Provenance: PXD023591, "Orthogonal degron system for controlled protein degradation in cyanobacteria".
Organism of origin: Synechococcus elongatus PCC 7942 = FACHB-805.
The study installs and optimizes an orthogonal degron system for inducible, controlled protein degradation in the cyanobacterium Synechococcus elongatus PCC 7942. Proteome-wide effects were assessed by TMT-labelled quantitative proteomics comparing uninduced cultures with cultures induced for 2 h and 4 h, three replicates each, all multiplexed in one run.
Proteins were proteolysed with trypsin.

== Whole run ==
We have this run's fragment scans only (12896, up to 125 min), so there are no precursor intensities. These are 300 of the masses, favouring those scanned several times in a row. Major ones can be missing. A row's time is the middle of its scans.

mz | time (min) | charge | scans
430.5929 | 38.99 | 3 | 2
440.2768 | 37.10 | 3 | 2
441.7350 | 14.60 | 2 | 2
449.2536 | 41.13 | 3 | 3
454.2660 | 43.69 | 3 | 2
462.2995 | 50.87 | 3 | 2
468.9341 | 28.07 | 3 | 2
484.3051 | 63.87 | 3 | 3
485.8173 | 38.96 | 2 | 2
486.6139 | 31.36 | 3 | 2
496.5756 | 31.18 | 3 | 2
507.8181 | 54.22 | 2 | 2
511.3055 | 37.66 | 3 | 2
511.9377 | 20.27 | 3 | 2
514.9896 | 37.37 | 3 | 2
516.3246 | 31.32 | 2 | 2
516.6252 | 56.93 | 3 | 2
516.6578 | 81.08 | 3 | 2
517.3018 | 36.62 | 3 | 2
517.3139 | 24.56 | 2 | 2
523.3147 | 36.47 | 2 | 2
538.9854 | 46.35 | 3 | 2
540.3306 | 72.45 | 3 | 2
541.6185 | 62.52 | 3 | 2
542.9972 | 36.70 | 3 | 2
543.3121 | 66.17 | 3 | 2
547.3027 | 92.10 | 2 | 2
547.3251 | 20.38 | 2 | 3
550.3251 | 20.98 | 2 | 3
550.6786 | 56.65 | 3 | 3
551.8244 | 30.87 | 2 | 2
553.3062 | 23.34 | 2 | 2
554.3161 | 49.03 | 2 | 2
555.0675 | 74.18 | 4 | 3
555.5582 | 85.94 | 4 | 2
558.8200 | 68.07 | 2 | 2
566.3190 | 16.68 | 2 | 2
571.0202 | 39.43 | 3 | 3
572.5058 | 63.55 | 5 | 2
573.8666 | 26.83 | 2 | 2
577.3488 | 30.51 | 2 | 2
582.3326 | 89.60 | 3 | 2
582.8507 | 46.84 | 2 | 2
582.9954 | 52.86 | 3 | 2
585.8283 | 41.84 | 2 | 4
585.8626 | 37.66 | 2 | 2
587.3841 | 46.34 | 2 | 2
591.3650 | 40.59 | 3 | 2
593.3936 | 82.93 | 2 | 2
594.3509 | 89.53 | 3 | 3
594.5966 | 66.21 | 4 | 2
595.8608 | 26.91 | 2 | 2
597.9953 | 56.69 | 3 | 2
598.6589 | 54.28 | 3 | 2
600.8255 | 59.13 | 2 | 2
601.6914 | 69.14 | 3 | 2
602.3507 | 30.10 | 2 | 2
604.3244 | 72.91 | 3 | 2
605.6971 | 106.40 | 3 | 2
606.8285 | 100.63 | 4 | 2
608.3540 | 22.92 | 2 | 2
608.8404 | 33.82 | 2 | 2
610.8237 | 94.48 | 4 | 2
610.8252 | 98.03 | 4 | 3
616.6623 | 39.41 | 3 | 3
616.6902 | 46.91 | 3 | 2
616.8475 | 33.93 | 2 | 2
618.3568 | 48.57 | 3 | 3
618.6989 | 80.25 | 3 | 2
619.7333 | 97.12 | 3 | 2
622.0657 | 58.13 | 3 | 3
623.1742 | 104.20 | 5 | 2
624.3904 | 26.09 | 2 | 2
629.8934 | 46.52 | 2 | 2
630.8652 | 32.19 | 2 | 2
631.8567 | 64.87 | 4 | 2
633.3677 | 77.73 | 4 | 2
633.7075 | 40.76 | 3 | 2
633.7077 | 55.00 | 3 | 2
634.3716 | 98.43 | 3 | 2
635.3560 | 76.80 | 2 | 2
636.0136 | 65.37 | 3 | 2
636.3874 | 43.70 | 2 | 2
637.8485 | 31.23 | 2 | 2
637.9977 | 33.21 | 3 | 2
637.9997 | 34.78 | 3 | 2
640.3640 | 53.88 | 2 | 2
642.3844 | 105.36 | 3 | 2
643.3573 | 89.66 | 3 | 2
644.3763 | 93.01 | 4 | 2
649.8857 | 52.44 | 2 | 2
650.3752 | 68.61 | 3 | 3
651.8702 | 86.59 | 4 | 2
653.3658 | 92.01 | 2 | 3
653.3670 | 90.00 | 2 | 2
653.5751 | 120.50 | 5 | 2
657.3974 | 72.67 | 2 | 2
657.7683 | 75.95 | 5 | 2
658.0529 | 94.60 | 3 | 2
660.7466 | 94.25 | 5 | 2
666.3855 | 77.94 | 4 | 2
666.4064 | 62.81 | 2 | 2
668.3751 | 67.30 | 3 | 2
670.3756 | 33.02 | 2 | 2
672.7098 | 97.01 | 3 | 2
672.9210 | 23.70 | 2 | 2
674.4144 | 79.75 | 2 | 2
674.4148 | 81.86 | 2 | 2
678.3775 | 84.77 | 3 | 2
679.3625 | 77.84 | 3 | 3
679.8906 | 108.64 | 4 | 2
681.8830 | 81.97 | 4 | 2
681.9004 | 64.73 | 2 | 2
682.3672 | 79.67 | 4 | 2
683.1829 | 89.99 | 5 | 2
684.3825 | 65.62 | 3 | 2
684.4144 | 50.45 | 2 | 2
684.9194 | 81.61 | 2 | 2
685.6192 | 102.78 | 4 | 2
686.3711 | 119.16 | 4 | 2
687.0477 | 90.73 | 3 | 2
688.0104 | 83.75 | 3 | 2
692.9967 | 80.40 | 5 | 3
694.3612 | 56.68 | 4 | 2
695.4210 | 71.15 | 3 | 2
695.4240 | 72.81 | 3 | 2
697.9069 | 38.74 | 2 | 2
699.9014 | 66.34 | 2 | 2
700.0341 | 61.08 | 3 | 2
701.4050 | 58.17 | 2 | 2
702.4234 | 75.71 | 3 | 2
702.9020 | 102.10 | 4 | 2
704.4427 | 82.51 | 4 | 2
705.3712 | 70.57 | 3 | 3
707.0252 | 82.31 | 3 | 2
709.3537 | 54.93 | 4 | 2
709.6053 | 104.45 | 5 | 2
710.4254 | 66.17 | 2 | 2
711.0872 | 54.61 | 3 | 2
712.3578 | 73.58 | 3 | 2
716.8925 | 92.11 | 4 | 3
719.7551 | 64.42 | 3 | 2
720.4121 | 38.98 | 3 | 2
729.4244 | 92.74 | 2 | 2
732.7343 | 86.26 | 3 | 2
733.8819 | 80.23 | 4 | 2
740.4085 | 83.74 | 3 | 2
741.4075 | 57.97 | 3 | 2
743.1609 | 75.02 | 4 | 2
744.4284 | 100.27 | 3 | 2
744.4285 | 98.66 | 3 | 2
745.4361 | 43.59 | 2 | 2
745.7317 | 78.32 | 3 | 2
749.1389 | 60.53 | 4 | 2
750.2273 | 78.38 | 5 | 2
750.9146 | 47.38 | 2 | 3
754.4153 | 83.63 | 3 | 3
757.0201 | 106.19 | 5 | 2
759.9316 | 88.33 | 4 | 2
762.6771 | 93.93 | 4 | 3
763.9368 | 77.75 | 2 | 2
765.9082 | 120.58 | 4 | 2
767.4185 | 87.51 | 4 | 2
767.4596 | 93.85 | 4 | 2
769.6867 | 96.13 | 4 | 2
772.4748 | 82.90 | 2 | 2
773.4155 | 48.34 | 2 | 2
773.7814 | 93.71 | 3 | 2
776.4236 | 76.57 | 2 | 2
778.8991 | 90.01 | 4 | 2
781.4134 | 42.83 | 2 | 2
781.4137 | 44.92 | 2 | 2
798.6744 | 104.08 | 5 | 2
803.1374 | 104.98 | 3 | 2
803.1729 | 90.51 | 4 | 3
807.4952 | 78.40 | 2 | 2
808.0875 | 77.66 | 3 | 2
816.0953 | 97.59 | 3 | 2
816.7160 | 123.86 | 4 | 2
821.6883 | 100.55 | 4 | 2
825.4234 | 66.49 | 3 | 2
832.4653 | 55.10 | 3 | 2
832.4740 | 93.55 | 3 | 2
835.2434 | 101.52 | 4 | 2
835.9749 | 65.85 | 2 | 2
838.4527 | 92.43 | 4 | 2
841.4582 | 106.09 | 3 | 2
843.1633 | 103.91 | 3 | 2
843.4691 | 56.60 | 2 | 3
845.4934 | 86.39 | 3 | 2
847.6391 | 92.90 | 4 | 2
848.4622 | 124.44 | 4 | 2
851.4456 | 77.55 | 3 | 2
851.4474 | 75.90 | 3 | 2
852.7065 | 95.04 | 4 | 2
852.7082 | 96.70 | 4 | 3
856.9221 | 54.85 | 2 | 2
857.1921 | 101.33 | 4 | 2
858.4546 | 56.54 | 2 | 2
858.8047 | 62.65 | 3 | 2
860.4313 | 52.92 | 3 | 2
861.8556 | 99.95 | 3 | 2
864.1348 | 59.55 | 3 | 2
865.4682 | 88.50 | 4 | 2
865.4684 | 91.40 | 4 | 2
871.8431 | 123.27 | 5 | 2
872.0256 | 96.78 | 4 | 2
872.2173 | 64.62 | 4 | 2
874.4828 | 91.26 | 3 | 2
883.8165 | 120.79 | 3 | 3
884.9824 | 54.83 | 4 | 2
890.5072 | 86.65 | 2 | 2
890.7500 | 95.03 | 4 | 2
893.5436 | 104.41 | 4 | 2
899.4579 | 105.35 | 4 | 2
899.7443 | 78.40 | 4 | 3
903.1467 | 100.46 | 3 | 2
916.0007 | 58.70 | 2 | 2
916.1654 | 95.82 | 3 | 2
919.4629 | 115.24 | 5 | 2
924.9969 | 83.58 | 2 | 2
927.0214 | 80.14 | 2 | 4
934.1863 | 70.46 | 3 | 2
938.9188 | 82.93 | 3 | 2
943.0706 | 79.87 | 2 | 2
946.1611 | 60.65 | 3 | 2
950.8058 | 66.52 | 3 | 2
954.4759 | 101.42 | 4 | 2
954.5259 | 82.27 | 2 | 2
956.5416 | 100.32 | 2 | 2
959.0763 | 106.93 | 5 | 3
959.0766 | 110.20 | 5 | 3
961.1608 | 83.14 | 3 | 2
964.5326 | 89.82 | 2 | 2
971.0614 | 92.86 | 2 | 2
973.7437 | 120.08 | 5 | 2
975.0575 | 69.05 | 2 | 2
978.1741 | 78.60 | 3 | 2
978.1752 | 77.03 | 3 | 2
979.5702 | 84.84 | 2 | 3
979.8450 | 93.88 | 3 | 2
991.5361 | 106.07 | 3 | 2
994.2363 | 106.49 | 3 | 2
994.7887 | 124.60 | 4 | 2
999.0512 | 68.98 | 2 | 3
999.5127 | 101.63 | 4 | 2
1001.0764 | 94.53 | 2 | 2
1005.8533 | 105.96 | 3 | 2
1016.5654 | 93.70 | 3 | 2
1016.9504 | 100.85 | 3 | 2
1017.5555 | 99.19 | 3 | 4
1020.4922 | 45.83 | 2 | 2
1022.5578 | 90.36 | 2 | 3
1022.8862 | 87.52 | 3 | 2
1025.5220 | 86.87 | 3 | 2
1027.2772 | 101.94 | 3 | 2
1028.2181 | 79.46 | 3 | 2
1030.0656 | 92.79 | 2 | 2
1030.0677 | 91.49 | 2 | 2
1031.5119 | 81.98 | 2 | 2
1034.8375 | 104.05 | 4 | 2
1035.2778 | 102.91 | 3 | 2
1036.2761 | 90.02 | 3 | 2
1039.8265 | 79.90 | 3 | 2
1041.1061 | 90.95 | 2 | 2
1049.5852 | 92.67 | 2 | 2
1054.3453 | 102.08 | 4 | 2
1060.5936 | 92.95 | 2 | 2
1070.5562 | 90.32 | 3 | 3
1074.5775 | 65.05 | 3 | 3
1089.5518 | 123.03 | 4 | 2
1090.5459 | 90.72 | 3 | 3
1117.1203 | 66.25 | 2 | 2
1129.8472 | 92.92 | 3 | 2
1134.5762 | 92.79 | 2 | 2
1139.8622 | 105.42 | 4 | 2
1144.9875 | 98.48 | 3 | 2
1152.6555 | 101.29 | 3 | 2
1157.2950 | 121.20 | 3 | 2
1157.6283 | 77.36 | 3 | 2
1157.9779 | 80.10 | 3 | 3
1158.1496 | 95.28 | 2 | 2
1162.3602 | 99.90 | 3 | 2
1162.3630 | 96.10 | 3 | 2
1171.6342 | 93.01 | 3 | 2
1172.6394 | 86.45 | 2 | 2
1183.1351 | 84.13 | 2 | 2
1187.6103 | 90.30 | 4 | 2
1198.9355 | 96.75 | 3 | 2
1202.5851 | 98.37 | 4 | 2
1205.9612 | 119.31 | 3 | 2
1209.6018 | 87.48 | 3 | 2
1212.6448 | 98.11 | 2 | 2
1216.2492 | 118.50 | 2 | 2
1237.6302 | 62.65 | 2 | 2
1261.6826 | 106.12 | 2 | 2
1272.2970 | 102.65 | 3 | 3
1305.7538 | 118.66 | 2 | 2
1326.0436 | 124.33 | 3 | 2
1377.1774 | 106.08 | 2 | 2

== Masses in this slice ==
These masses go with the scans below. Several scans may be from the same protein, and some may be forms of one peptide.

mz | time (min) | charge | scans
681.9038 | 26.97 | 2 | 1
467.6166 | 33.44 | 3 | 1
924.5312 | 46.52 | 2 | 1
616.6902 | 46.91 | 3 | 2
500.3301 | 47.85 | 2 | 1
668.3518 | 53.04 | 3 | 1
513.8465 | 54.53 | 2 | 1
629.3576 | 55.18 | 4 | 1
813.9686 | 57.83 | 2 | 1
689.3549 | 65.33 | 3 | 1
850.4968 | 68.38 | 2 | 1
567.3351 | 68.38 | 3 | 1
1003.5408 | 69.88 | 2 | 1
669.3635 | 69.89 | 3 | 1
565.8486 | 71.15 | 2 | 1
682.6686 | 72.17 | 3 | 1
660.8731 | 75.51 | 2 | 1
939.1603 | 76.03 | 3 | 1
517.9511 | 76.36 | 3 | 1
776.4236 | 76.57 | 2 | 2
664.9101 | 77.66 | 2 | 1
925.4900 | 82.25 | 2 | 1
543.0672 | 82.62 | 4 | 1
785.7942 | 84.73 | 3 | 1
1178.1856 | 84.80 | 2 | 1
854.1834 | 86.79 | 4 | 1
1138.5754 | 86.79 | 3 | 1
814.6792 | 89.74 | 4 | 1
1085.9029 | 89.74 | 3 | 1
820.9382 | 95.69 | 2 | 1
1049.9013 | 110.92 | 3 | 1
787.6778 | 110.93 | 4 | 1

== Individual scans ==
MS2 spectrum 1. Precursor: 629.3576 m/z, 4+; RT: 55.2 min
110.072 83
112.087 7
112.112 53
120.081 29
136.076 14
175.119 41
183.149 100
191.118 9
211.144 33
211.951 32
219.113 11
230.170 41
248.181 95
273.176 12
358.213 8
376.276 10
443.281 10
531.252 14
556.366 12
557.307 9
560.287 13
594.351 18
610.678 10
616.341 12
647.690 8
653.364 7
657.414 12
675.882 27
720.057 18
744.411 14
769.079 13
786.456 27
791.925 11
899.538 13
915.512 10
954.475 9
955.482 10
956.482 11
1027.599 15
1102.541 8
Peaks accounted for: 110.07 (imm(H)); 230.17 (tag ion); 175.12 (y1); 675.88 (y10^2); 786.46 (b6); 594.35 (y9^2); 1027.60 (b8); 744.41 (y11^2); 136.08 (imm(Y)); 531.25 (y5); 899.54 (b7); 657.41 (b5); 556.37 (b4); 443.28 (b3); 112.09 (imm(R-NH3))
Peptide call: (tmt)-GVGLTELQHYSLVK(tmt)PGSDR [99%]

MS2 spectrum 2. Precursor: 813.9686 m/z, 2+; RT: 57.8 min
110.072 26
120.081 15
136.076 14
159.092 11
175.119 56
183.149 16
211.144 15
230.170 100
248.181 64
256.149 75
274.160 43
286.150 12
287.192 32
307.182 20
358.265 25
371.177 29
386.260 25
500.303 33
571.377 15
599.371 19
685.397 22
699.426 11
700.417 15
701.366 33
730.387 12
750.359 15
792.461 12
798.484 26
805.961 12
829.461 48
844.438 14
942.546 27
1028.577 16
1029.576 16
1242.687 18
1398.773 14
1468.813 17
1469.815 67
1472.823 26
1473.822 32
Peaks accounted for: 230.17 (tag ion); 175.12 (y1); 829.46 (b6); 500.30 (b3); 287.19 (b1); 942.55 (b7); 798.48 (y7); 358.27 (a2); 386.26 (b2); 685.40 (y6); 599.37 (b4); 1029.58 (y9 M+1); 1028.58 (y9); 700.42 (b5); 571.38 (a4); 286.15 (y2-NH3)
Peptide call: (tmt)-GVNVTELPIATQR [99%]

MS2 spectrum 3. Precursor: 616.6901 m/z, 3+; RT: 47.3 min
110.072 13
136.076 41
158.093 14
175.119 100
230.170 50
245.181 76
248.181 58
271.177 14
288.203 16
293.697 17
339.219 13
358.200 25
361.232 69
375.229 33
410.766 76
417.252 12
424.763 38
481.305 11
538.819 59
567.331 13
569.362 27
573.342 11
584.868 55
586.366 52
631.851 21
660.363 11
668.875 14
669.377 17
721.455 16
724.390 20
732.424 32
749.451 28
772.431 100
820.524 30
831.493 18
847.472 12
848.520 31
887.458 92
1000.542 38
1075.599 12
Peaks accounted for: 772.43 (y7); 175.12 (y1); 887.46 (y8); 538.82 (b7^2); 586.37 (y5); 230.17 (tag ion); 136.08 (imm(Y)); 1000.54 (y9); 424.76 (b5^2); 375.23 (b4^2); 732.42 (b4-NH3); 848.52 (b5); 820.52 (a5); 749.45 (b4); 569.36 (b3-NH3); 631.85 (b9^2); 724.39 (b11^2); 831.49 (b5-NH3); 293.70 (b3^2); 288.20 (y2); 721.46 (a4); 271.18 (y2-NH3); 158.09 (y1-NH3); 567.33 (b8^2); 660.36 (b10^2); 481.31 (b6^2)
Peptide call: (tmt)-RVTYVIDGEGQIIR [99%]

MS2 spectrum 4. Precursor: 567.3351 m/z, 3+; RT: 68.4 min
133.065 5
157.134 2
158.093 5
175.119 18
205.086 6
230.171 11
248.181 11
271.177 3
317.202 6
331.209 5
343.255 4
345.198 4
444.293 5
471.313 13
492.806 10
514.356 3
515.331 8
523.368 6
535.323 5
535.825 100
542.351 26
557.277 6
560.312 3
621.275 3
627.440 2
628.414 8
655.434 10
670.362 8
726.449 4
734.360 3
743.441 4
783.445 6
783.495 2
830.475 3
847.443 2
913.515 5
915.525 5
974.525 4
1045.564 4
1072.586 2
Peaks accounted for: 542.35 (b3); 175.12 (y1); 471.31 (b2); 230.17 (tag ion); 655.43 (b4); 515.33 (y5); 628.41 (y6); 331.21 (y3); 444.29 (y4); 158.09 (y1-NH3); 1045.56 (y11); 343.26 (b1); 743.44 (y7); 974.53 (y10); 514.36 (a3); 830.48 (y8); 783.50 (b6); 627.44 (a4); 1072.59 (b9)
Peptide call: (tmt)-LQAIAGSSDLAIGVR [99%]

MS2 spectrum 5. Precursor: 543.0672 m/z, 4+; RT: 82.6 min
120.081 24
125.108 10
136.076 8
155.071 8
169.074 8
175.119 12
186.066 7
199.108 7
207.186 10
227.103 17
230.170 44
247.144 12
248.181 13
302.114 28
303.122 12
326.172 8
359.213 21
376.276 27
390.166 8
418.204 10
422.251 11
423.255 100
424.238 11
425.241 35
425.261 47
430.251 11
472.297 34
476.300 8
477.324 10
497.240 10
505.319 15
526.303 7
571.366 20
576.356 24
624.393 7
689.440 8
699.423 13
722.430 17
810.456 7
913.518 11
Peaks accounted for: 230.17 (tag ion); 425.24 (y13^4); 472.30 (b2); 376.28 (y1); 576.36 (y3); 359.21 (b1); 571.37 (b3); 505.32 (y2); 699.42 (b4); 913.52 (b6); 326.17 (int(PEV)); 689.44 (y4)
Peptide call: (tmt)-ELVQVDLEPEVLAEK(tmt) [99%]

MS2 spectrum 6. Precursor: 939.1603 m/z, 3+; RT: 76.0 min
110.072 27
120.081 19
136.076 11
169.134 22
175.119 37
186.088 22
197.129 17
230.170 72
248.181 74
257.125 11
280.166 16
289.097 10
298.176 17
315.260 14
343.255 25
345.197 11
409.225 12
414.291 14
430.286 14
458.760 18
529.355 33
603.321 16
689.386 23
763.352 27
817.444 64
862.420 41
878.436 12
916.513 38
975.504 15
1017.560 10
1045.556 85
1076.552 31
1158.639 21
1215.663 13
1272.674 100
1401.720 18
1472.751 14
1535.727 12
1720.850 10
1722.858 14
Peaks accounted for: 1272.67 (y12); 1045.56 (b7); 230.17 (tag ion); 817.44 (b5); 862.42 (y8); 916.51 (b6); 175.12 (y1); 529.36 (b3); 1076.55 (y10); 763.35 (y7); 343.26 (b1); 689.39 (b4); 169.13 (int(PV-CO)); 186.09 (int(GQ)); 1158.64 (b8); 1401.72 (y13); 197.13 (int(PV)); 298.18 (int(PVT)); 280.17 (int(PVT-H2O)); 603.32 (y6); 975.50 (y9); 315.26 (a1); 430.29 (b2); 1472.75 (y14); 1215.66 (b9); 257.13 (int(GQA)); 289.10 (int(C(cam)Q)); 1017.56 (a7)
Peptide call: (tmt)-LSVC(cam)QVEIGQAEPVTIVC(cam)GASNVR [99%]

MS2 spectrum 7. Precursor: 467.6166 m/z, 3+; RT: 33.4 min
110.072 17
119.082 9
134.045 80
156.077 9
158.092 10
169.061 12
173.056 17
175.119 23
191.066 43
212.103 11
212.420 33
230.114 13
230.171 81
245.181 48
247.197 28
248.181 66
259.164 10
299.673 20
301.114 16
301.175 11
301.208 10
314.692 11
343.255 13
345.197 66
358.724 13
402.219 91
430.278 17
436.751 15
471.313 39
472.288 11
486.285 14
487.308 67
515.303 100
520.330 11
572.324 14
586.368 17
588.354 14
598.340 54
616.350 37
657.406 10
Peaks accounted for: 230.17 (tag ion); 175.12 (y1); 430.28 (y4); 586.37 (y6); 436.75 (b6^2); 486.29 (b7^2); 657.41 (y7); 158.09 (y1-NH3)
Peptide call: (tmt)-RTWAAGVVVGR [90%]

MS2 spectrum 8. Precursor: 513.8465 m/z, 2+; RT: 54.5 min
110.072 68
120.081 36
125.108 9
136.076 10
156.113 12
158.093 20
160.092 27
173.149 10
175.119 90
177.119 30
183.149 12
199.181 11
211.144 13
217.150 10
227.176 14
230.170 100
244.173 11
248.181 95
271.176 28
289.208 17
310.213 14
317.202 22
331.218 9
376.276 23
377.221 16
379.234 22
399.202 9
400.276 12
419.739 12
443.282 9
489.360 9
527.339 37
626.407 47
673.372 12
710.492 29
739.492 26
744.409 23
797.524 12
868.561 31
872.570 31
Peaks accounted for: 230.17 (tag ion); 175.12 (y1); 626.41 (b4); 527.34 (b3); 710.49 (y6); 271.18 (y2-NH3); 739.49 (b5); 317.20 (b1); 158.09 (y1-NH3); 289.21 (a1); 310.21 (int(PIV))
Peptide call: (tmt)-SPIVLLR [99%]

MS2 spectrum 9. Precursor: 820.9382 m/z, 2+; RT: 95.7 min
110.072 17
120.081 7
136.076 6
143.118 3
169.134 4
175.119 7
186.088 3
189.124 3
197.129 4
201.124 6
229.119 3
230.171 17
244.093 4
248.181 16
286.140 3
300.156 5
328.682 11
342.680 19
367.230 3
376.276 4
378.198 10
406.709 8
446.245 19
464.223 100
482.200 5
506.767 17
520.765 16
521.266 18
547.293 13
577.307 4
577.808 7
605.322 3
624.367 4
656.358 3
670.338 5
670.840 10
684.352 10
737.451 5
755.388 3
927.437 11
Peaks accounted for: 464.22 (b7^2); 446.25 (b2); 521.27 (b8^2 M+1); 110.07 (imm(H)); 230.17 (tag ion); 520.77 (b8^2); 547.29 (b3); 927.44 (b7); 684.35 (b4); 201.12 (int(DI-CO)); 670.34 (b11^2); 300.16 (int(LAD)); 577.31 (b9^2); 244.09 (int(AGD)); 229.12 (int(DI)); 755.39 (b5); 656.36 (a4); 286.14 (int(GDI)); 189.12 (y2)
Peptide call: (tmt)-TDTHAGDILADLGL [99%]

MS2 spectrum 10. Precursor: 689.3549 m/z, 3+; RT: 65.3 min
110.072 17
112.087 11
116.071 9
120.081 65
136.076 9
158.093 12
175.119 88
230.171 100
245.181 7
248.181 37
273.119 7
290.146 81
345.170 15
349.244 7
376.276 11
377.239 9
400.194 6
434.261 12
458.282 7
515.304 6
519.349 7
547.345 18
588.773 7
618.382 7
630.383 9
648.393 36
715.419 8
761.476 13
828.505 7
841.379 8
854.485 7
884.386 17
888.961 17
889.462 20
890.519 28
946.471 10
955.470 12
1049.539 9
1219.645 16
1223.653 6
Peaks accounted for: 230.17 (tag ion); 175.12 (y1); 290.15 (y2); 120.08 (imm(F)); 648.39 (b4); 890.52 (b6); 889.46 (b13^2 M+1); 547.35 (b3); 884.39 (y7-NH3); 888.96 (b13^2); 345.17 (y5^2); 761.48 (b5); 434.26 (b2); 158.09 (y1-NH3); 112.09 (imm(R-NH3)); 946.47 (b14^2); 377.24 (b1); 630.38 (b4-H2O); 519.35 (a3); 588.77 (y9^2); 349.24 (a1); 273.12 (y2-NH3); 400.19 (int(DRQ))
Peptide call: (tmt)-FGLTIEFQPDRQDDR [99%]

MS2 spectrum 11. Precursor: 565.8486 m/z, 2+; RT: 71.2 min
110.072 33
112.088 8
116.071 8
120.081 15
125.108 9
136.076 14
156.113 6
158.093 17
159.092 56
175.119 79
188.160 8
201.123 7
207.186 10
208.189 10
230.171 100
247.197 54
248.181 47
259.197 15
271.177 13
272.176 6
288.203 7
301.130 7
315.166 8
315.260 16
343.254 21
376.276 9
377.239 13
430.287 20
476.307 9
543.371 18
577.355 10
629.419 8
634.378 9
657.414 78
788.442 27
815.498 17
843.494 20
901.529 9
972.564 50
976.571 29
Peaks accounted for: 230.17 (tag ion); 175.12 (y1); 657.41 (b4); 159.09 (imm(W)); 788.44 (y6); 343.25 (b1); 430.29 (b2); 843.49 (b5); 543.37 (b3); 158.09 (y1-NH3); 815.50 (a5); 315.26 (a1); 271.18 (y2-NH3); 112.09 (imm(R-NH3)); 315.17 (int(SLN)); 629.42 (a4); 301.13 (int(NW)); 201.12 (int(SL)); 288.20 (y2)
Peptide call: (tmt)-ISLNWLR [99%]

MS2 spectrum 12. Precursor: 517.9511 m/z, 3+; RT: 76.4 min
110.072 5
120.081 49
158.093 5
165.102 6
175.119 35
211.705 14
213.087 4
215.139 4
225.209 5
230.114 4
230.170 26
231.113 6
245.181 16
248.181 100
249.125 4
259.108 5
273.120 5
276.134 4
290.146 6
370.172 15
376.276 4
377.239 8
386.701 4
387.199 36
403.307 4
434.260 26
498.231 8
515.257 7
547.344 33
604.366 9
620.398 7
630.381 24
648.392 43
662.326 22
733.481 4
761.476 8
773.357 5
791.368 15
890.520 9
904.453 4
Relative to scan 10, this peptide measures about 514.21 Da lighter. Recurring here: that scan's b1, b2, b3, b4, b5, b6, y1 and y2.
Peaks accounted for: 120.08 (imm(F)); 648.39 (b4); 387.20 (y3); 175.12 (y1); 547.34 (b3); 230.17 (tag ion); 434.26 (b2); 630.38 (b4-H2O); 662.33 (y5); 791.37 (y6); 370.17 (y3-NH3); 890.52 (b6); 498.23 (y4-NH3); 761.48 (b5); 377.24 (b1); 515.26 (y4); 620.40 (a4); 290.15 (y2); 273.12 (y2-NH3); 773.36 (y6-H2O); 158.09 (y1-NH3); 249.13 (y4-H2O^2); 215.14 (int(LT)); 733.48 (a5); 904.45 (y7); 276.13 (int(FQ)); 213.09 (int(PD))
Peptide call: (tmt)-FGLTIEFQPDR [99%]

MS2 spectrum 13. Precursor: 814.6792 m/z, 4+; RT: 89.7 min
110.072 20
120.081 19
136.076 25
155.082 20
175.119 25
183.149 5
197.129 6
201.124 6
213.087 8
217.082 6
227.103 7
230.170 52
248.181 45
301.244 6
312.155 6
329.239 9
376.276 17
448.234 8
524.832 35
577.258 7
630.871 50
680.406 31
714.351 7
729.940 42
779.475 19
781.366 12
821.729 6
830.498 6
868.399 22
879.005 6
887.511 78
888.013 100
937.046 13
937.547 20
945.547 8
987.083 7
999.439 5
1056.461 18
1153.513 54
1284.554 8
Peaks accounted for: 888.01 (b12^2 M+1); 887.51 (b12^2); 1153.51 (y10); 230.17 (tag ion); 630.87 (b7^2); 729.94 (b9^2); 524.83 (b5^2); 680.41 (b8^2); 175.12 (y1); 868.40 (y7); 937.55 (b13^2 M+1); 155.08 (int(PG)); 779.48 (b10^2); 120.08 (imm(F)); 1056.46 (y9); 937.05 (b13^2); 781.37 (y6); 329.24 (b1); 448.23 (y3); 1284.55 (y11); 213.09 (int(PD)); 577.26 (y10^2); 301.24 (a1); 201.12 (int(VT)); 217.08 (int(TD)); 879.01 (b12-NH3^2); 312.16 (int(PDV)); 999.44 (y8)
Peptide call: (tmt)-VSQFK(tmt)PDVVVTDVVMPGMSGFELC(cam)R [99%]

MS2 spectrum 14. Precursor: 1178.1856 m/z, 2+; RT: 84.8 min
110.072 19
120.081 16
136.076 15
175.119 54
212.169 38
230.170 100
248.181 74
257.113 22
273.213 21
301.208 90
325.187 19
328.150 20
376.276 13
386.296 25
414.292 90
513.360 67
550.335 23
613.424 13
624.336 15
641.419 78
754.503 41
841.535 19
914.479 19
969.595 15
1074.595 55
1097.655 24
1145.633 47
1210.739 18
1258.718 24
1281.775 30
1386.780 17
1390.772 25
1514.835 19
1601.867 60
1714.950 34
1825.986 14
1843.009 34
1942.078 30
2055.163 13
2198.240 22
Peaks accounted for: 230.17 (tag ion); 414.29 (b2); 301.21 (b1); 641.42 (b4); 513.36 (b3); 1601.87 (y14); 1074.60 (y9); 175.12 (y1); 1145.63 (y10); 754.50 (b5); 1843.01 (y16); 1714.95 (y15); 1281.78 (b10); 1942.08 (y17); 386.30 (a2); 1258.72 (y11); 1097.66 (b8); 550.34 (y4); 273.21 (a1); 325.19 (int(PVQ)); 841.54 (b6); 1514.84 (y13); 1210.74 (b9); 1386.78 (y12); 969.60 (b7); 624.34 (int(PVQAEV)); 136.08 (imm(Y)); 1825.99 (y16-NH3); 2055.16 (y18); 613.42 (a4)
Peptide call: (tmt)-AIVQLSQQLAPVQAEVLYR [99%]

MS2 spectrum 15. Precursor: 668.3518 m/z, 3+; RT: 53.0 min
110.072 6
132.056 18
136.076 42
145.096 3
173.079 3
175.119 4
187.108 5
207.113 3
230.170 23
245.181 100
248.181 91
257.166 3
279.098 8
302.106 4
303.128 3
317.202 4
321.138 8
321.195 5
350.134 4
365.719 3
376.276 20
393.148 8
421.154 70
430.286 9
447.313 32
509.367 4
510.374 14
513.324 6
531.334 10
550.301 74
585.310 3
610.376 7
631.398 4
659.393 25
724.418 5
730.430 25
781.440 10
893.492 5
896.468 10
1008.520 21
Peaks accounted for: 136.08 (imm(Y)); 447.31 (y2); 659.39 (b4); 730.43 (b5); 230.17 (tag ion); 1008.52 (b7); 376.28 (y1); 781.44 (y6); 896.47 (y7); 531.33 (b3); 430.29 (b2); 610.38 (y3); 513.32 (b3-H2O); 724.42 (y5); 893.49 (b6); 317.20 (b1); 350.13 (int(AYD)); 631.40 (a4)
Peptide call: (tmt)-SITQAYDVDGGGYAK(tmt) [99%]

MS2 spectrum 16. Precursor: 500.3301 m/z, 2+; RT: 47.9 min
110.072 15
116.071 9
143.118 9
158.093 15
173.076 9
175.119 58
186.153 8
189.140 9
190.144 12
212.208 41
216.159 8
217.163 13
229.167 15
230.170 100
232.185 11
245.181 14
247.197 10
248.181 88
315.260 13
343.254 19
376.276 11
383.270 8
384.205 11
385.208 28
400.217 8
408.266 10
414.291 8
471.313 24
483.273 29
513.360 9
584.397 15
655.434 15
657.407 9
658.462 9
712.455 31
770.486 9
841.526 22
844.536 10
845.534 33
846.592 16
Peaks accounted for: 230.17 (tag ion); 175.12 (y1); 712.46 (b5); 471.31 (b2); 343.25 (b1); 158.09 (y1-NH3); 584.40 (b3); 655.43 (b4); 315.26 (a1); 657.41 (y6)
Peptide call: (tmt)-LQLAGIR [95%]

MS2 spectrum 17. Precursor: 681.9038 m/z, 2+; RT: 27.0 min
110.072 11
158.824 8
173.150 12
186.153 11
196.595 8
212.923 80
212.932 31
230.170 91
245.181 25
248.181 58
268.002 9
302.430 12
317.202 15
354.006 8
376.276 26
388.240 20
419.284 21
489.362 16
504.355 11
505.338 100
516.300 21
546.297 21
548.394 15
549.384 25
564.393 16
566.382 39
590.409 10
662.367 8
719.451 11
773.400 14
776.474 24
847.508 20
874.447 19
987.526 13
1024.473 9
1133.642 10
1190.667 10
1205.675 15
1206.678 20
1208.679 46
Peaks accounted for: 230.17 (tag ion); 376.28 (y1); 776.47 (y5); 516.30 (b3); 388.24 (b2); 847.51 (y6); 874.45 (b7); 489.36 (y2); 317.20 (b1); 773.40 (b6); 987.53 (b8); 719.45 (y4); 590.41 (y3)
Peptide call: (tmt)-SAQAGETLK(tmt) [99%]

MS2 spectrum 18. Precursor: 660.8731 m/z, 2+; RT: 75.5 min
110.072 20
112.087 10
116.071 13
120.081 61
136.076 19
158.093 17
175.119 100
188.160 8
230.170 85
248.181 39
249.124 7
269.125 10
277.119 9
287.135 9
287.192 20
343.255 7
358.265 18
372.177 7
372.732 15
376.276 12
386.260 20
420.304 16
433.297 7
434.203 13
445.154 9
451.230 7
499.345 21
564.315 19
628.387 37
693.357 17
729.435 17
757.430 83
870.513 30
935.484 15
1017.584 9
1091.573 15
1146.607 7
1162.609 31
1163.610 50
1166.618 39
Peaks accounted for: 175.12 (y1); 230.17 (tag ion); 757.43 (b5); 120.08 (imm(F)); 628.39 (b4); 870.51 (b6); 499.35 (b3); 287.19 (b1); 386.26 (b2); 564.32 (y4); 358.27 (a2); 729.44 (a5); 158.09 (y1-NH3); 693.36 (y5); 935.48 (y7); 434.20 (y3-NH3); 112.09 (imm(R-NH3)); 287.14 (y2-NH3); 1017.58 (b7); 277.12 (int(FE)); 451.23 (y3); 249.12 (int(FE-CO)); 372.18 (int(LEE))
Peptide call: (tmt)-GVLEEIFER [99%]

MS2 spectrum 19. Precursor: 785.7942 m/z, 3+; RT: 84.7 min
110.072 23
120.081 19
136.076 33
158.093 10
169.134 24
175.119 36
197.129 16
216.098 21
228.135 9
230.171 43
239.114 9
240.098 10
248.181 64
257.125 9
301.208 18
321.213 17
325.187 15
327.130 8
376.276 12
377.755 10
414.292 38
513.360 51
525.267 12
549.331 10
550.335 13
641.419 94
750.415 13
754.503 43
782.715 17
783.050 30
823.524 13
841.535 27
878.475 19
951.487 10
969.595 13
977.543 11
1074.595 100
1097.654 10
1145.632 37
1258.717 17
Same neutral mass as scan 14, in a different charge state and at about the same time. The peaks in common include that scan's b6, b7, b8, y1, y4, y9, y10 and y11.
Peaks accounted for: 1074.60 (y9); 641.42 (b4); 513.36 (b3); 230.17 (tag ion); 754.50 (b5); 414.29 (b2); 1145.63 (y10); 175.12 (y1); 136.08 (imm(Y)); 841.54 (b6); 169.13 (int(PV-CO)); 216.10 (int(SQ)); 878.48 (y7); 301.21 (b1); 1258.72 (y11); 197.13 (int(PV)); 325.19 (int(PVQ)); 969.60 (b7); 823.52 (b6-H2O); 550.34 (y4); 750.42 (y6); 525.27 (int(PVQAE)); 977.54 (y8); 1097.65 (b8); 158.09 (y1-NH3); 257.13 (int(QQ)); 228.14 (int(VQ))
Peptide call: (tmt)-AIVQLSQQLAPVQAEVLYR [99%]

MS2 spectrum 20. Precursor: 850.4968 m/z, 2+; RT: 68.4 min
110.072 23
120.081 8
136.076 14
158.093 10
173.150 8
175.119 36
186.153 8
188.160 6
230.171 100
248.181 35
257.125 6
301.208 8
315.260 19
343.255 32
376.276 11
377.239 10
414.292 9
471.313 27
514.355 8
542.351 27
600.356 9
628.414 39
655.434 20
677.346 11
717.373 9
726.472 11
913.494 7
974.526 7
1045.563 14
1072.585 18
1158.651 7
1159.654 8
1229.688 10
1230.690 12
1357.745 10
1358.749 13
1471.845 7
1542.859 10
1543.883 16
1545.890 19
Same neutral mass as scan 4, in a different charge state and at about the same time. Shared peaks include scan 4's b2, b3, b4, b9, y1, y6, y10 and y11.
Peaks accounted for: 230.17 (tag ion); 628.41 (y6); 175.12 (y1); 343.26 (b1); 542.35 (b3); 471.31 (b2); 655.43 (b4); 315.26 (a1); 1072.59 (b9); 1045.56 (y11); 1358.75 (y14 M+1); 1230.69 (y13 M+1); 726.47 (b5); 1357.75 (y14); 158.09 (y1-NH3); 1229.69 (y13); 514.36 (a3); 1159.65 (y12 M+1); 974.53 (y10); 1158.65 (y12)
Peptide call: (tmt)-LQAIAGSSDLAIGVR [99%]

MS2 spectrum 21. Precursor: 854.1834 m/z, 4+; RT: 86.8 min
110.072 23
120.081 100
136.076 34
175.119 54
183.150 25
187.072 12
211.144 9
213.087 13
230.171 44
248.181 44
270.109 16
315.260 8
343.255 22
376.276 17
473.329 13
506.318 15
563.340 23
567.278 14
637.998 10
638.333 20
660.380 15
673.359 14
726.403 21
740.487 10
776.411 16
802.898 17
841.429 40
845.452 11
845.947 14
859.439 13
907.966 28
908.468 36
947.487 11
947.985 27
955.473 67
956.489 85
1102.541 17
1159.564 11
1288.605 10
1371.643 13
Peaks accounted for: 120.08 (imm(F)); 956.49 (y18^2); 955.47 (b6); 175.12 (y1); 230.17 (tag ion); 841.43 (b5); 908.47 (y17^2 M+1); 136.08 (imm(Y)); 907.97 (y17^2); 947.99 (y18-NH3^2); 183.15 (int(LP-CO)); 563.34 (b3); 343.26 (b1); 726.40 (b4); 638.33 (y18^3 M+1); 1102.54 (b7); 802.90 (y15^2); 506.32 (b2); 660.38 (y5); 567.28 (int(PPLGSD)); 673.36 (y12^2); 1371.64 (b10-H2O); 859.44 (y16^2); 187.07 (int(GE)); 1159.56 (b8); 947.49 (y18-H2O^2); 1288.61 (b9); 638.00 (y18^3); 211.14 (int(LP)); 315.26 (a1)
Peptide call: (tmt)-LYGYDNFGETLPPLGSDEGALSIDESLRR [99%]

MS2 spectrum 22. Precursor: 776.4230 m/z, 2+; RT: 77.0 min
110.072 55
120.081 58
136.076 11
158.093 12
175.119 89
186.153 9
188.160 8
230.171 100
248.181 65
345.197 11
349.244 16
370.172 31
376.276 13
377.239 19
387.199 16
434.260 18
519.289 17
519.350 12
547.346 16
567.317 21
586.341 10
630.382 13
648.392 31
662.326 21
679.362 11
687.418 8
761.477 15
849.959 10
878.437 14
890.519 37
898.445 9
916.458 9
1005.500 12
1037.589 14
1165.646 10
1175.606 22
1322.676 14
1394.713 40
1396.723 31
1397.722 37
The same neutral mass as scan 12, in a different charge state. Shared peaks include scan 12's b2, b3, b4, b5, b6, y1, y3 and y5.
Peaks accounted for: 230.17 (tag ion); 175.12 (y1); 120.08 (imm(F)); 890.52 (b6); 370.17 (y3-NH3); 648.39 (b4); 1175.61 (y10); 662.33 (y5); 377.24 (b1); 434.26 (b2); 387.20 (y3); 547.35 (b3); 349.24 (a1); 761.48 (b5); 1037.59 (b7); 630.38 (b4-H2O); 158.09 (y1-NH3); 519.35 (a3); 1005.50 (y8); 1165.65 (b8)
Peptide call: (tmt)-FGLTIEFQPDR [99%]

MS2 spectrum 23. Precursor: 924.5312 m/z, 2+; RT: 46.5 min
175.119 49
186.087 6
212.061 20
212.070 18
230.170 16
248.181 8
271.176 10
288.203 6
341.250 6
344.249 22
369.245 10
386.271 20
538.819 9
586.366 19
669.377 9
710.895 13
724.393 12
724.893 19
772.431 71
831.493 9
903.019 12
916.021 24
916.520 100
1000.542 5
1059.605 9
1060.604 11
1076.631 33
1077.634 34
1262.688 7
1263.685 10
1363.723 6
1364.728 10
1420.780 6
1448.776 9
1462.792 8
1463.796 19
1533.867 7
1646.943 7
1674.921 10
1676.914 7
Same neutral mass as scan 3, in a different charge state. Shared peaks include scan 3's b7^2, b11^2, y1, y2, y5, y7 and y9.
Peaks accounted for: 772.43 (y7); 175.12 (y1); 1077.63 (b7 M+1); 1076.63 (b7); 916.02 (precursor-NH3^2); 386.27 (b1); 724.89 (b11^2 M+1); 586.37 (y5); 230.17 (tag ion); 724.39 (b11^2); 1060.60 (b7-NH3 M+1); 271.18 (y2-NH3); 1364.73 (y12 M+1); 1263.69 (b9 M+1); 831.49 (b5-NH3); 538.82 (b7^2); 1059.61 (b7-NH3); 1462.79 (y13); 1262.69 (b9); 1363.72 (y12); 288.20 (y2); 186.09 (int(GQ)); 1000.54 (y9)
Peptide call: (tmt)-RVTYVIDGEGQIIR [99%]

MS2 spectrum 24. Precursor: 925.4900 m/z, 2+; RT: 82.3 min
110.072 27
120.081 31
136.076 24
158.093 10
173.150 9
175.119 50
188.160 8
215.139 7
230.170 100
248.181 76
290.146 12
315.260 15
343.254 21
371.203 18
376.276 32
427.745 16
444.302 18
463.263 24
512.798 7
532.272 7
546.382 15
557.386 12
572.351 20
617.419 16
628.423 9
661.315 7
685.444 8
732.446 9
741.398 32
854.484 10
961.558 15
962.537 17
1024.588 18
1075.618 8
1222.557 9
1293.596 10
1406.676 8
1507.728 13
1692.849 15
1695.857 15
Peaks accounted for: 230.17 (tag ion); 175.12 (y1); 120.08 (imm(F)); 343.25 (b1); 444.30 (b2); 315.26 (a1); 961.56 (b7); 1507.73 (y13); 290.15 (y2); 557.39 (b3); 1293.60 (y11); 158.09 (y1-NH3); 628.42 (b4); 1222.56 (y10); 1406.68 (y12); 685.44 (b5); 661.32 (y5); 532.27 (y4)
Peptide call: (tmt)-LTLAGFEVEEIEDR [99%]

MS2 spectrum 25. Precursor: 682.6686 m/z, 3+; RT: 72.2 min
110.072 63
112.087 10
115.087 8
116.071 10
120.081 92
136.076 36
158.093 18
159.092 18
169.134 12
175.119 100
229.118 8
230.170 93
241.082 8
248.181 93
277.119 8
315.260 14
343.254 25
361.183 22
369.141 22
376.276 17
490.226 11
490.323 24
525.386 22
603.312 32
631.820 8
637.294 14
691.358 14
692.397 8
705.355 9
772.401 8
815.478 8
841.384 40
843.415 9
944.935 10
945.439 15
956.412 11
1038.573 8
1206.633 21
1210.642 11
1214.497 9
Peaks accounted for: 175.12 (y1); 230.17 (tag ion); 120.08 (imm(F)); 841.38 (y7); 603.31 (b7^2); 343.25 (b1); 490.32 (b2); 361.18 (y3); 158.09 (y1-NH3); 159.09 (imm(W)); 637.29 (y5); 315.26 (a1); 956.41 (y8); 490.23 (y4); 112.09 (imm(R-NH3)); 705.36 (b9^2); 1214.50 (y10); 843.42 (b11^2); 277.12 (int(FE)); 631.82 (b8^2); 815.48 (b4-NH3)
Peptide call: (tmt)-IFWREEDGFFEADR [99%]

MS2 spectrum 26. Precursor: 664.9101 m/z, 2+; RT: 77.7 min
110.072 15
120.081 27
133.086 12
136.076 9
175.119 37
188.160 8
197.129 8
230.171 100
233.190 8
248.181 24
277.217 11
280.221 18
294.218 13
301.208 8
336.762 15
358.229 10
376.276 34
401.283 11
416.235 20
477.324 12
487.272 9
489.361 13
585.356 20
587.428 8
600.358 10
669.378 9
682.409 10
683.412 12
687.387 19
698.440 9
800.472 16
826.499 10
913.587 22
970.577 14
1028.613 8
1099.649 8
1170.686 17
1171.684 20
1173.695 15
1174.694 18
Peaks accounted for: 230.17 (tag ion); 175.12 (y1); 913.59 (y9); 416.24 (b2); 687.39 (b5); 800.47 (b6); 970.58 (b8); 600.36 (b4); 487.27 (b3); 669.38 (b5-H2O); 1028.61 (y10); 301.21 (b1)
Peptide call: (tmt)-ADALSLIGIAR [99%]

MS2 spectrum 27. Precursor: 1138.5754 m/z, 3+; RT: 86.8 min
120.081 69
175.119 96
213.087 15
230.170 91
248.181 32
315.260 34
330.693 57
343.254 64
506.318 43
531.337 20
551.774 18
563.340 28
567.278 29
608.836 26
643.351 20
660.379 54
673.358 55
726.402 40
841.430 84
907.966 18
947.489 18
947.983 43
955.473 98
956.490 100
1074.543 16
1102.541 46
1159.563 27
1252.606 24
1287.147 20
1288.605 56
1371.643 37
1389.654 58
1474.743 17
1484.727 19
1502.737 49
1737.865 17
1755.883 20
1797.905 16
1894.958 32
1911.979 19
The same neutral mass as scan 21, at another charge and at about the same time. Recurring here: that scan's b7, b8, b9, y1, y5, y12^2, y17^2 and y18^2.
Peaks accounted for: 956.49 (y18^2); 955.47 (b6); 175.12 (y1); 230.17 (tag ion); 841.43 (b5); 120.08 (imm(F)); 343.25 (b1); 1389.65 (b10); 330.69 (y5^2); 1288.61 (b9); 673.36 (y12^2); 660.38 (y5); 1502.74 (b11); 1102.54 (b7); 506.32 (b2); 947.98 (y18-NH3^2); 726.40 (b4); 1371.64 (b10-H2O); 315.26 (a1); 1894.96 (y18-NH3); 567.28 (int(PPLGSD)); 563.34 (b3); 1159.56 (b8); 608.84 (y11^2); 1287.15 (y24^2); 643.35 (y5-NH3); 531.34 (y4); 1911.98 (y18); 1484.73 (b11-H2O); 947.49 (y18-H2O^2); 907.97 (y17^2); 1474.74 (a11); 1797.91 (y17-NH3); 1074.54 (a7)
Peptide call: (tmt)-LYGYDNFGETLPPLGSDEGALSIDESLRR [99%]

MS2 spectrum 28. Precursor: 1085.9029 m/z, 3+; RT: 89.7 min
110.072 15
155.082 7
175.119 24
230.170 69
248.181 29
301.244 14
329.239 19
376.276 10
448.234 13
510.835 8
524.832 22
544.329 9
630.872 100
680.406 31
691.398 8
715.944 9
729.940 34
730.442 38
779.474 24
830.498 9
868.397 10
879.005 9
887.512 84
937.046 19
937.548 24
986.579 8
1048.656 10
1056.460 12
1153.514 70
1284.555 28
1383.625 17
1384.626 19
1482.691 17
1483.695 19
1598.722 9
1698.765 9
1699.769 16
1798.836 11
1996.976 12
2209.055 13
The same neutral mass as scan 13, in a different charge state and at about the same time. Shared peaks include scan 13's b12^2, b13^2, y1, y3, y7, y9, y10 and y11.
Peaks accounted for: 630.87 (b7^2); 887.51 (b12^2); 1153.51 (y10); 230.17 (tag ion); 730.44 (int(QFK(tmt)P)); 729.94 (b9^2); 680.41 (b8^2); 1284.56 (y11); 937.55 (b13^2 M+1); 175.12 (y1); 779.47 (b10^2); 524.83 (b5^2); 937.05 (b13^2); 329.24 (b1); 1483.70 (y13 M+1); 1384.63 (y12 M+1); 1482.69 (y13); 1383.63 (y12); 1699.77 (y15 M+1); 301.24 (a1); 448.23 (y3); 1056.46 (y9); 1048.66 (b5); 868.40 (y7); 1698.77 (y15); 879.01 (b12-NH3^2); 544.33 (b3); 986.58 (b14^2); 691.40 (b4); 155.08 (int(PG))
Peptide call: (tmt)-VSQFK(tmt)PDVVVTDVVMPGMSGFELC(cam)R [99%]

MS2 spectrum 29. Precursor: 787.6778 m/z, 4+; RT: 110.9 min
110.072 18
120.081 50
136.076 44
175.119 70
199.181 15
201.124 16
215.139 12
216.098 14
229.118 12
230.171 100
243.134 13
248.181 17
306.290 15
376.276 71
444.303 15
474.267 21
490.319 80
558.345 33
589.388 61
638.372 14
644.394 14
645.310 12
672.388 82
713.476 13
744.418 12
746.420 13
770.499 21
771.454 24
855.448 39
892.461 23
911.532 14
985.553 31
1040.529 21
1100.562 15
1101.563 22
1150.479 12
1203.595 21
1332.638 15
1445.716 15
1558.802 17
Peaks accounted for: 230.17 (tag ion); 672.39 (b4); 175.12 (y1); 120.08 (imm(F)); 136.08 (imm(Y)); 855.45 (y7); 558.35 (b3); 985.55 (b7); 771.45 (b5); 1203.60 (y10); 1040.53 (y9); 110.07 (imm(H)); 1558.80 (y13); 201.12 (int(DI-CO)); 1332.64 (y11); 1445.72 (y12); 444.30 (b2); 216.10 (int(TN)); 644.39 (a4); 243.13 (int(LE)); 645.31 (y5); 229.12 (int(DI)); 215.14 (int(IT))
Peptide call: (tmt)-TINNVVDITNYILLEYGQPLHAFDR [99%]

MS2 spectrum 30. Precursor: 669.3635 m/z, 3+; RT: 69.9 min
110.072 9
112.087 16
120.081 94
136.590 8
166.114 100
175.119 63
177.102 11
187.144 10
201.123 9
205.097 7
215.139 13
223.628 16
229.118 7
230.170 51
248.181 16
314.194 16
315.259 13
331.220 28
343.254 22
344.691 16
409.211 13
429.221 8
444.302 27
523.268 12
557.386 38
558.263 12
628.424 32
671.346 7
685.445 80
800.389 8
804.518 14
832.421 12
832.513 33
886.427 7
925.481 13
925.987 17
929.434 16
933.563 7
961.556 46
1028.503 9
Relative to scan 24, this peptide measures about 156.10 Da heavier. Shared peaks include scan 24's b1, b2, b3, b4, b5, b7 and y1.
Peaks accounted for: 166.11 (y2^2); 120.08 (imm(F)); 685.45 (b5); 175.12 (y1); 230.17 (tag ion); 961.56 (b7); 557.39 (b3); 832.51 (b6); 628.42 (b4); 331.22 (y2); 444.30 (b2); 343.25 (b1); 344.69 (y5^2); 112.09 (imm(R-NH3)); 223.63 (y3^2); 314.19 (y2-NH3); 929.43 (y7-NH3); 804.52 (a6); 315.26 (a1); 215.14 (int(TL)); 409.21 (y6^2); 523.27 (y8^2); 832.42 (y14^2); 558.26 (y4-NH3); 177.10 (int(GF-CO)); 187.14 (int(TL-CO)); 1028.50 (y8-NH3); 201.12 (int(EV-CO)); 429.22 (y3-NH3); 800.39 (y6-NH3); 671.35 (y5-NH3); 933.56 (a7); 205.10 (int(GF)); 229.12 (int(EV))
Peptide call: (tmt)-LTLAGFEVEEIEDRR [99%]

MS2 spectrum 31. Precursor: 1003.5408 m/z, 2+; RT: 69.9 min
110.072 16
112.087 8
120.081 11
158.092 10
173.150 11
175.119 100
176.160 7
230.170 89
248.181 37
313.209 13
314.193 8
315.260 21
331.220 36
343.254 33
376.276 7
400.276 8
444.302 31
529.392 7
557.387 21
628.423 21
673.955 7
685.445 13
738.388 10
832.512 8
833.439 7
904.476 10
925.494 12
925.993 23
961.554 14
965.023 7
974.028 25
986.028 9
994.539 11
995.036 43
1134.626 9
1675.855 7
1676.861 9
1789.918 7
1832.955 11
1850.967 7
Same neutral mass as scan 30, in a different charge state and at about the same time. Recurring here: scan 30's b2, b3, b4, b5, b6, b7, y1 and y2.
Peaks accounted for: 175.12 (y1); 230.17 (tag ion); 995.04 (precursor-NH3^2); 331.22 (y2); 343.25 (b1); 444.30 (b2); 315.26 (a1); 628.42 (b4); 557.39 (b3); 961.55 (b7); 685.45 (b5); 313.21 (y2-H2O); 994.54 (precursor-H2O^2); 120.08 (imm(F)); 158.09 (y1-NH3); 1676.86 (b13 M+1); 112.09 (imm(R-NH3)); 314.19 (y2-NH3); 832.51 (b6); 1675.86 (b13); 529.39 (a3)
Peptide call: (tmt)-LTLAGFEVEEIEDRR [99%]

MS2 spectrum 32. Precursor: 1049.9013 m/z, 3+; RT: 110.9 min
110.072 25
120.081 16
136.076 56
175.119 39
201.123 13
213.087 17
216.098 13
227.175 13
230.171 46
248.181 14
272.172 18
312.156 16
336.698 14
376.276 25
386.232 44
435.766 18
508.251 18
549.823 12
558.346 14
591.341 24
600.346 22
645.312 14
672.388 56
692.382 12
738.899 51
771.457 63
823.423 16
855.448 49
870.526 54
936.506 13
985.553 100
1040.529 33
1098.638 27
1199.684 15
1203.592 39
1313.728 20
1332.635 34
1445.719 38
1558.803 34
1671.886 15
The same neutral mass as scan 29, in a different charge state and at about the same time. The peaks in common include that scan's y1, y5, y7, y9, y10, y11, y12 and y13.
Peaks accounted for: 985.55 (b7); 771.46 (b5); 136.08 (imm(Y)); 672.39 (b4); 870.53 (b6); 855.45 (y7); 230.17 (tag ion); 175.12 (y1); 1203.59 (y10); 1445.72 (y12); 1332.64 (y11); 1558.80 (y13); 1040.53 (y9); 1098.64 (b8); 110.07 (imm(H)); 1313.73 (b10); 508.25 (y4); 120.08 (imm(F)); 1199.68 (b9); 1671.89 (y14); 645.31 (y5); 558.35 (b3); 216.10 (int(TN)); 227.18 (int(IL))
Peptide call: (tmt)-TINNVVDITNYILLEYGQPLHAFDR [99%]

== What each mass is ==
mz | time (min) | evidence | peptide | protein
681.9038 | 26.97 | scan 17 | (tmt)-SAQAGETLK(tmt) | pheT
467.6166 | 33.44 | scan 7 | (tmt)-RTWAAGVVVGR | pheT
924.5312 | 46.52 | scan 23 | (tmt)-RVTYVIDGEGQIIR | thioredoxin-dependent peroxiredoxin (Q31L59)
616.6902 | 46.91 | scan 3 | (tmt)-RVTYVIDGEGQIIR | thioredoxin-dependent peroxiredoxin (Q31L59)
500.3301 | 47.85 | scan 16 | (tmt)-LQLAGIR | pheT
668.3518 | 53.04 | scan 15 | (tmt)-SITQAYDVDGGGYAK(tmt) | thioredoxin-dependent peroxiredoxin (Q31L59)
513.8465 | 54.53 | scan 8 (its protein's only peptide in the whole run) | (tmt)-SPIVLLR | BFN domain-containing protein (Q31PB8) (rests on one peptide)
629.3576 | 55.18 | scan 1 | (tmt)-GVGLTELQHYSLVK(tmt)PGSDR | pheT
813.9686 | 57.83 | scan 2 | (tmt)-GVNVTELPIATQR | pheT
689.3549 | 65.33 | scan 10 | (tmt)-FGLTIEFQPDRQDDR | pheT
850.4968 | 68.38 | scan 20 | (tmt)-LQAIAGSSDLAIGVR | pheT
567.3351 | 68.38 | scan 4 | (tmt)-LQAIAGSSDLAIGVR | pheT
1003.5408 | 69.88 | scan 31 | (tmt)-LTLAGFEVEEIEDRR | pheT
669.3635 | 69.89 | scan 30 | (tmt)-LTLAGFEVEEIEDRR | pheT
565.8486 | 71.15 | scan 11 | (tmt)-ISLNWLR | pheT
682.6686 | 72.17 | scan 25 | (tmt)-IFWREEDGFFEADR | pheT
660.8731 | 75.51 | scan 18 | (tmt)-GVLEEIFER | pheT
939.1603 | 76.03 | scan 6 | (tmt)-LSVC(cam)QVEIGQAEPVTIVC(cam)GASNVR | pheT
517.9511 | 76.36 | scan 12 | (tmt)-FGLTIEFQPDR | pheT
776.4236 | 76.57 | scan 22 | (tmt)-FGLTIEFQPDR | pheT
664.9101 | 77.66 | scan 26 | (tmt)-ADALSLIGIAR | pheT
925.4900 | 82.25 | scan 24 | (tmt)-LTLAGFEVEEIEDR | pheT
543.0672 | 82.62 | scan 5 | (tmt)-ELVQVDLEPEVLAEK(tmt) | pheT
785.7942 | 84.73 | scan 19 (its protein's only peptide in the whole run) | (tmt)-AIVQLSQQLAPVQAEVLYR | Uncharacterized protein (Q31QR4) (rests on one peptide)
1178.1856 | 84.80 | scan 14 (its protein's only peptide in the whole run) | (tmt)-AIVQLSQQLAPVQAEVLYR | Uncharacterized protein (Q31QR4) (rests on one peptide)
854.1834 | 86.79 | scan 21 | (tmt)-LYGYDNFGETLPPLGSDEGALSIDESLRR | pheT
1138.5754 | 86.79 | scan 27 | (tmt)-LYGYDNFGETLPPLGSDEGALSIDESLRR | pheT
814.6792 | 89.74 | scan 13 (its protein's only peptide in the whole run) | (tmt)-VSQFK(tmt)PDVVVTDVVMPGMSGFELC(cam)R | Response regulator receiver domain protein (CheY-like) (Q31PY3) (rests on one peptide)
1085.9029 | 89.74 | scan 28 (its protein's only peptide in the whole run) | (tmt)-VSQFK(tmt)PDVVVTDVVMPGMSGFELC(cam)R | Response regulator receiver domain protein (CheY-like) (Q31PY3) (rests on one peptide)
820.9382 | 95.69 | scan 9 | (tmt)-TDTHAGDILADLGL | thioredoxin-dependent peroxiredoxin (Q31L59)
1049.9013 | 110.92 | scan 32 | (tmt)-TINNVVDITNYILLEYGQPLHAFDR | pheT
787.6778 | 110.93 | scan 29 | (tmt)-TINNVVDITNYILLEYGQPLHAFDR | pheT

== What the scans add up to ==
- Scans 1, 2, 4, 5, 6, 7, 10, 11, 12, 16, 17, 18, 20, 21, 22, 24, 25, 26, 27, 29, 30, 31 and 32: 18 peptides of Phenylalanine--tRNA ligase beta subunit (pheT, P74764). These scans cover residues 3-49, 62-85, 170-180, 239-270, 273-296, 371-383, 486-514, 522-540, 586-599 and 629-652 of its 810 residues.
- Scans 3, 9, 15 and 23: 3 peptides of thioredoxin-dependent peroxiredoxin (Synpcc7942_2180, Q31L59). These scans cover residues 97-125 and 132-145 of its 145 residues.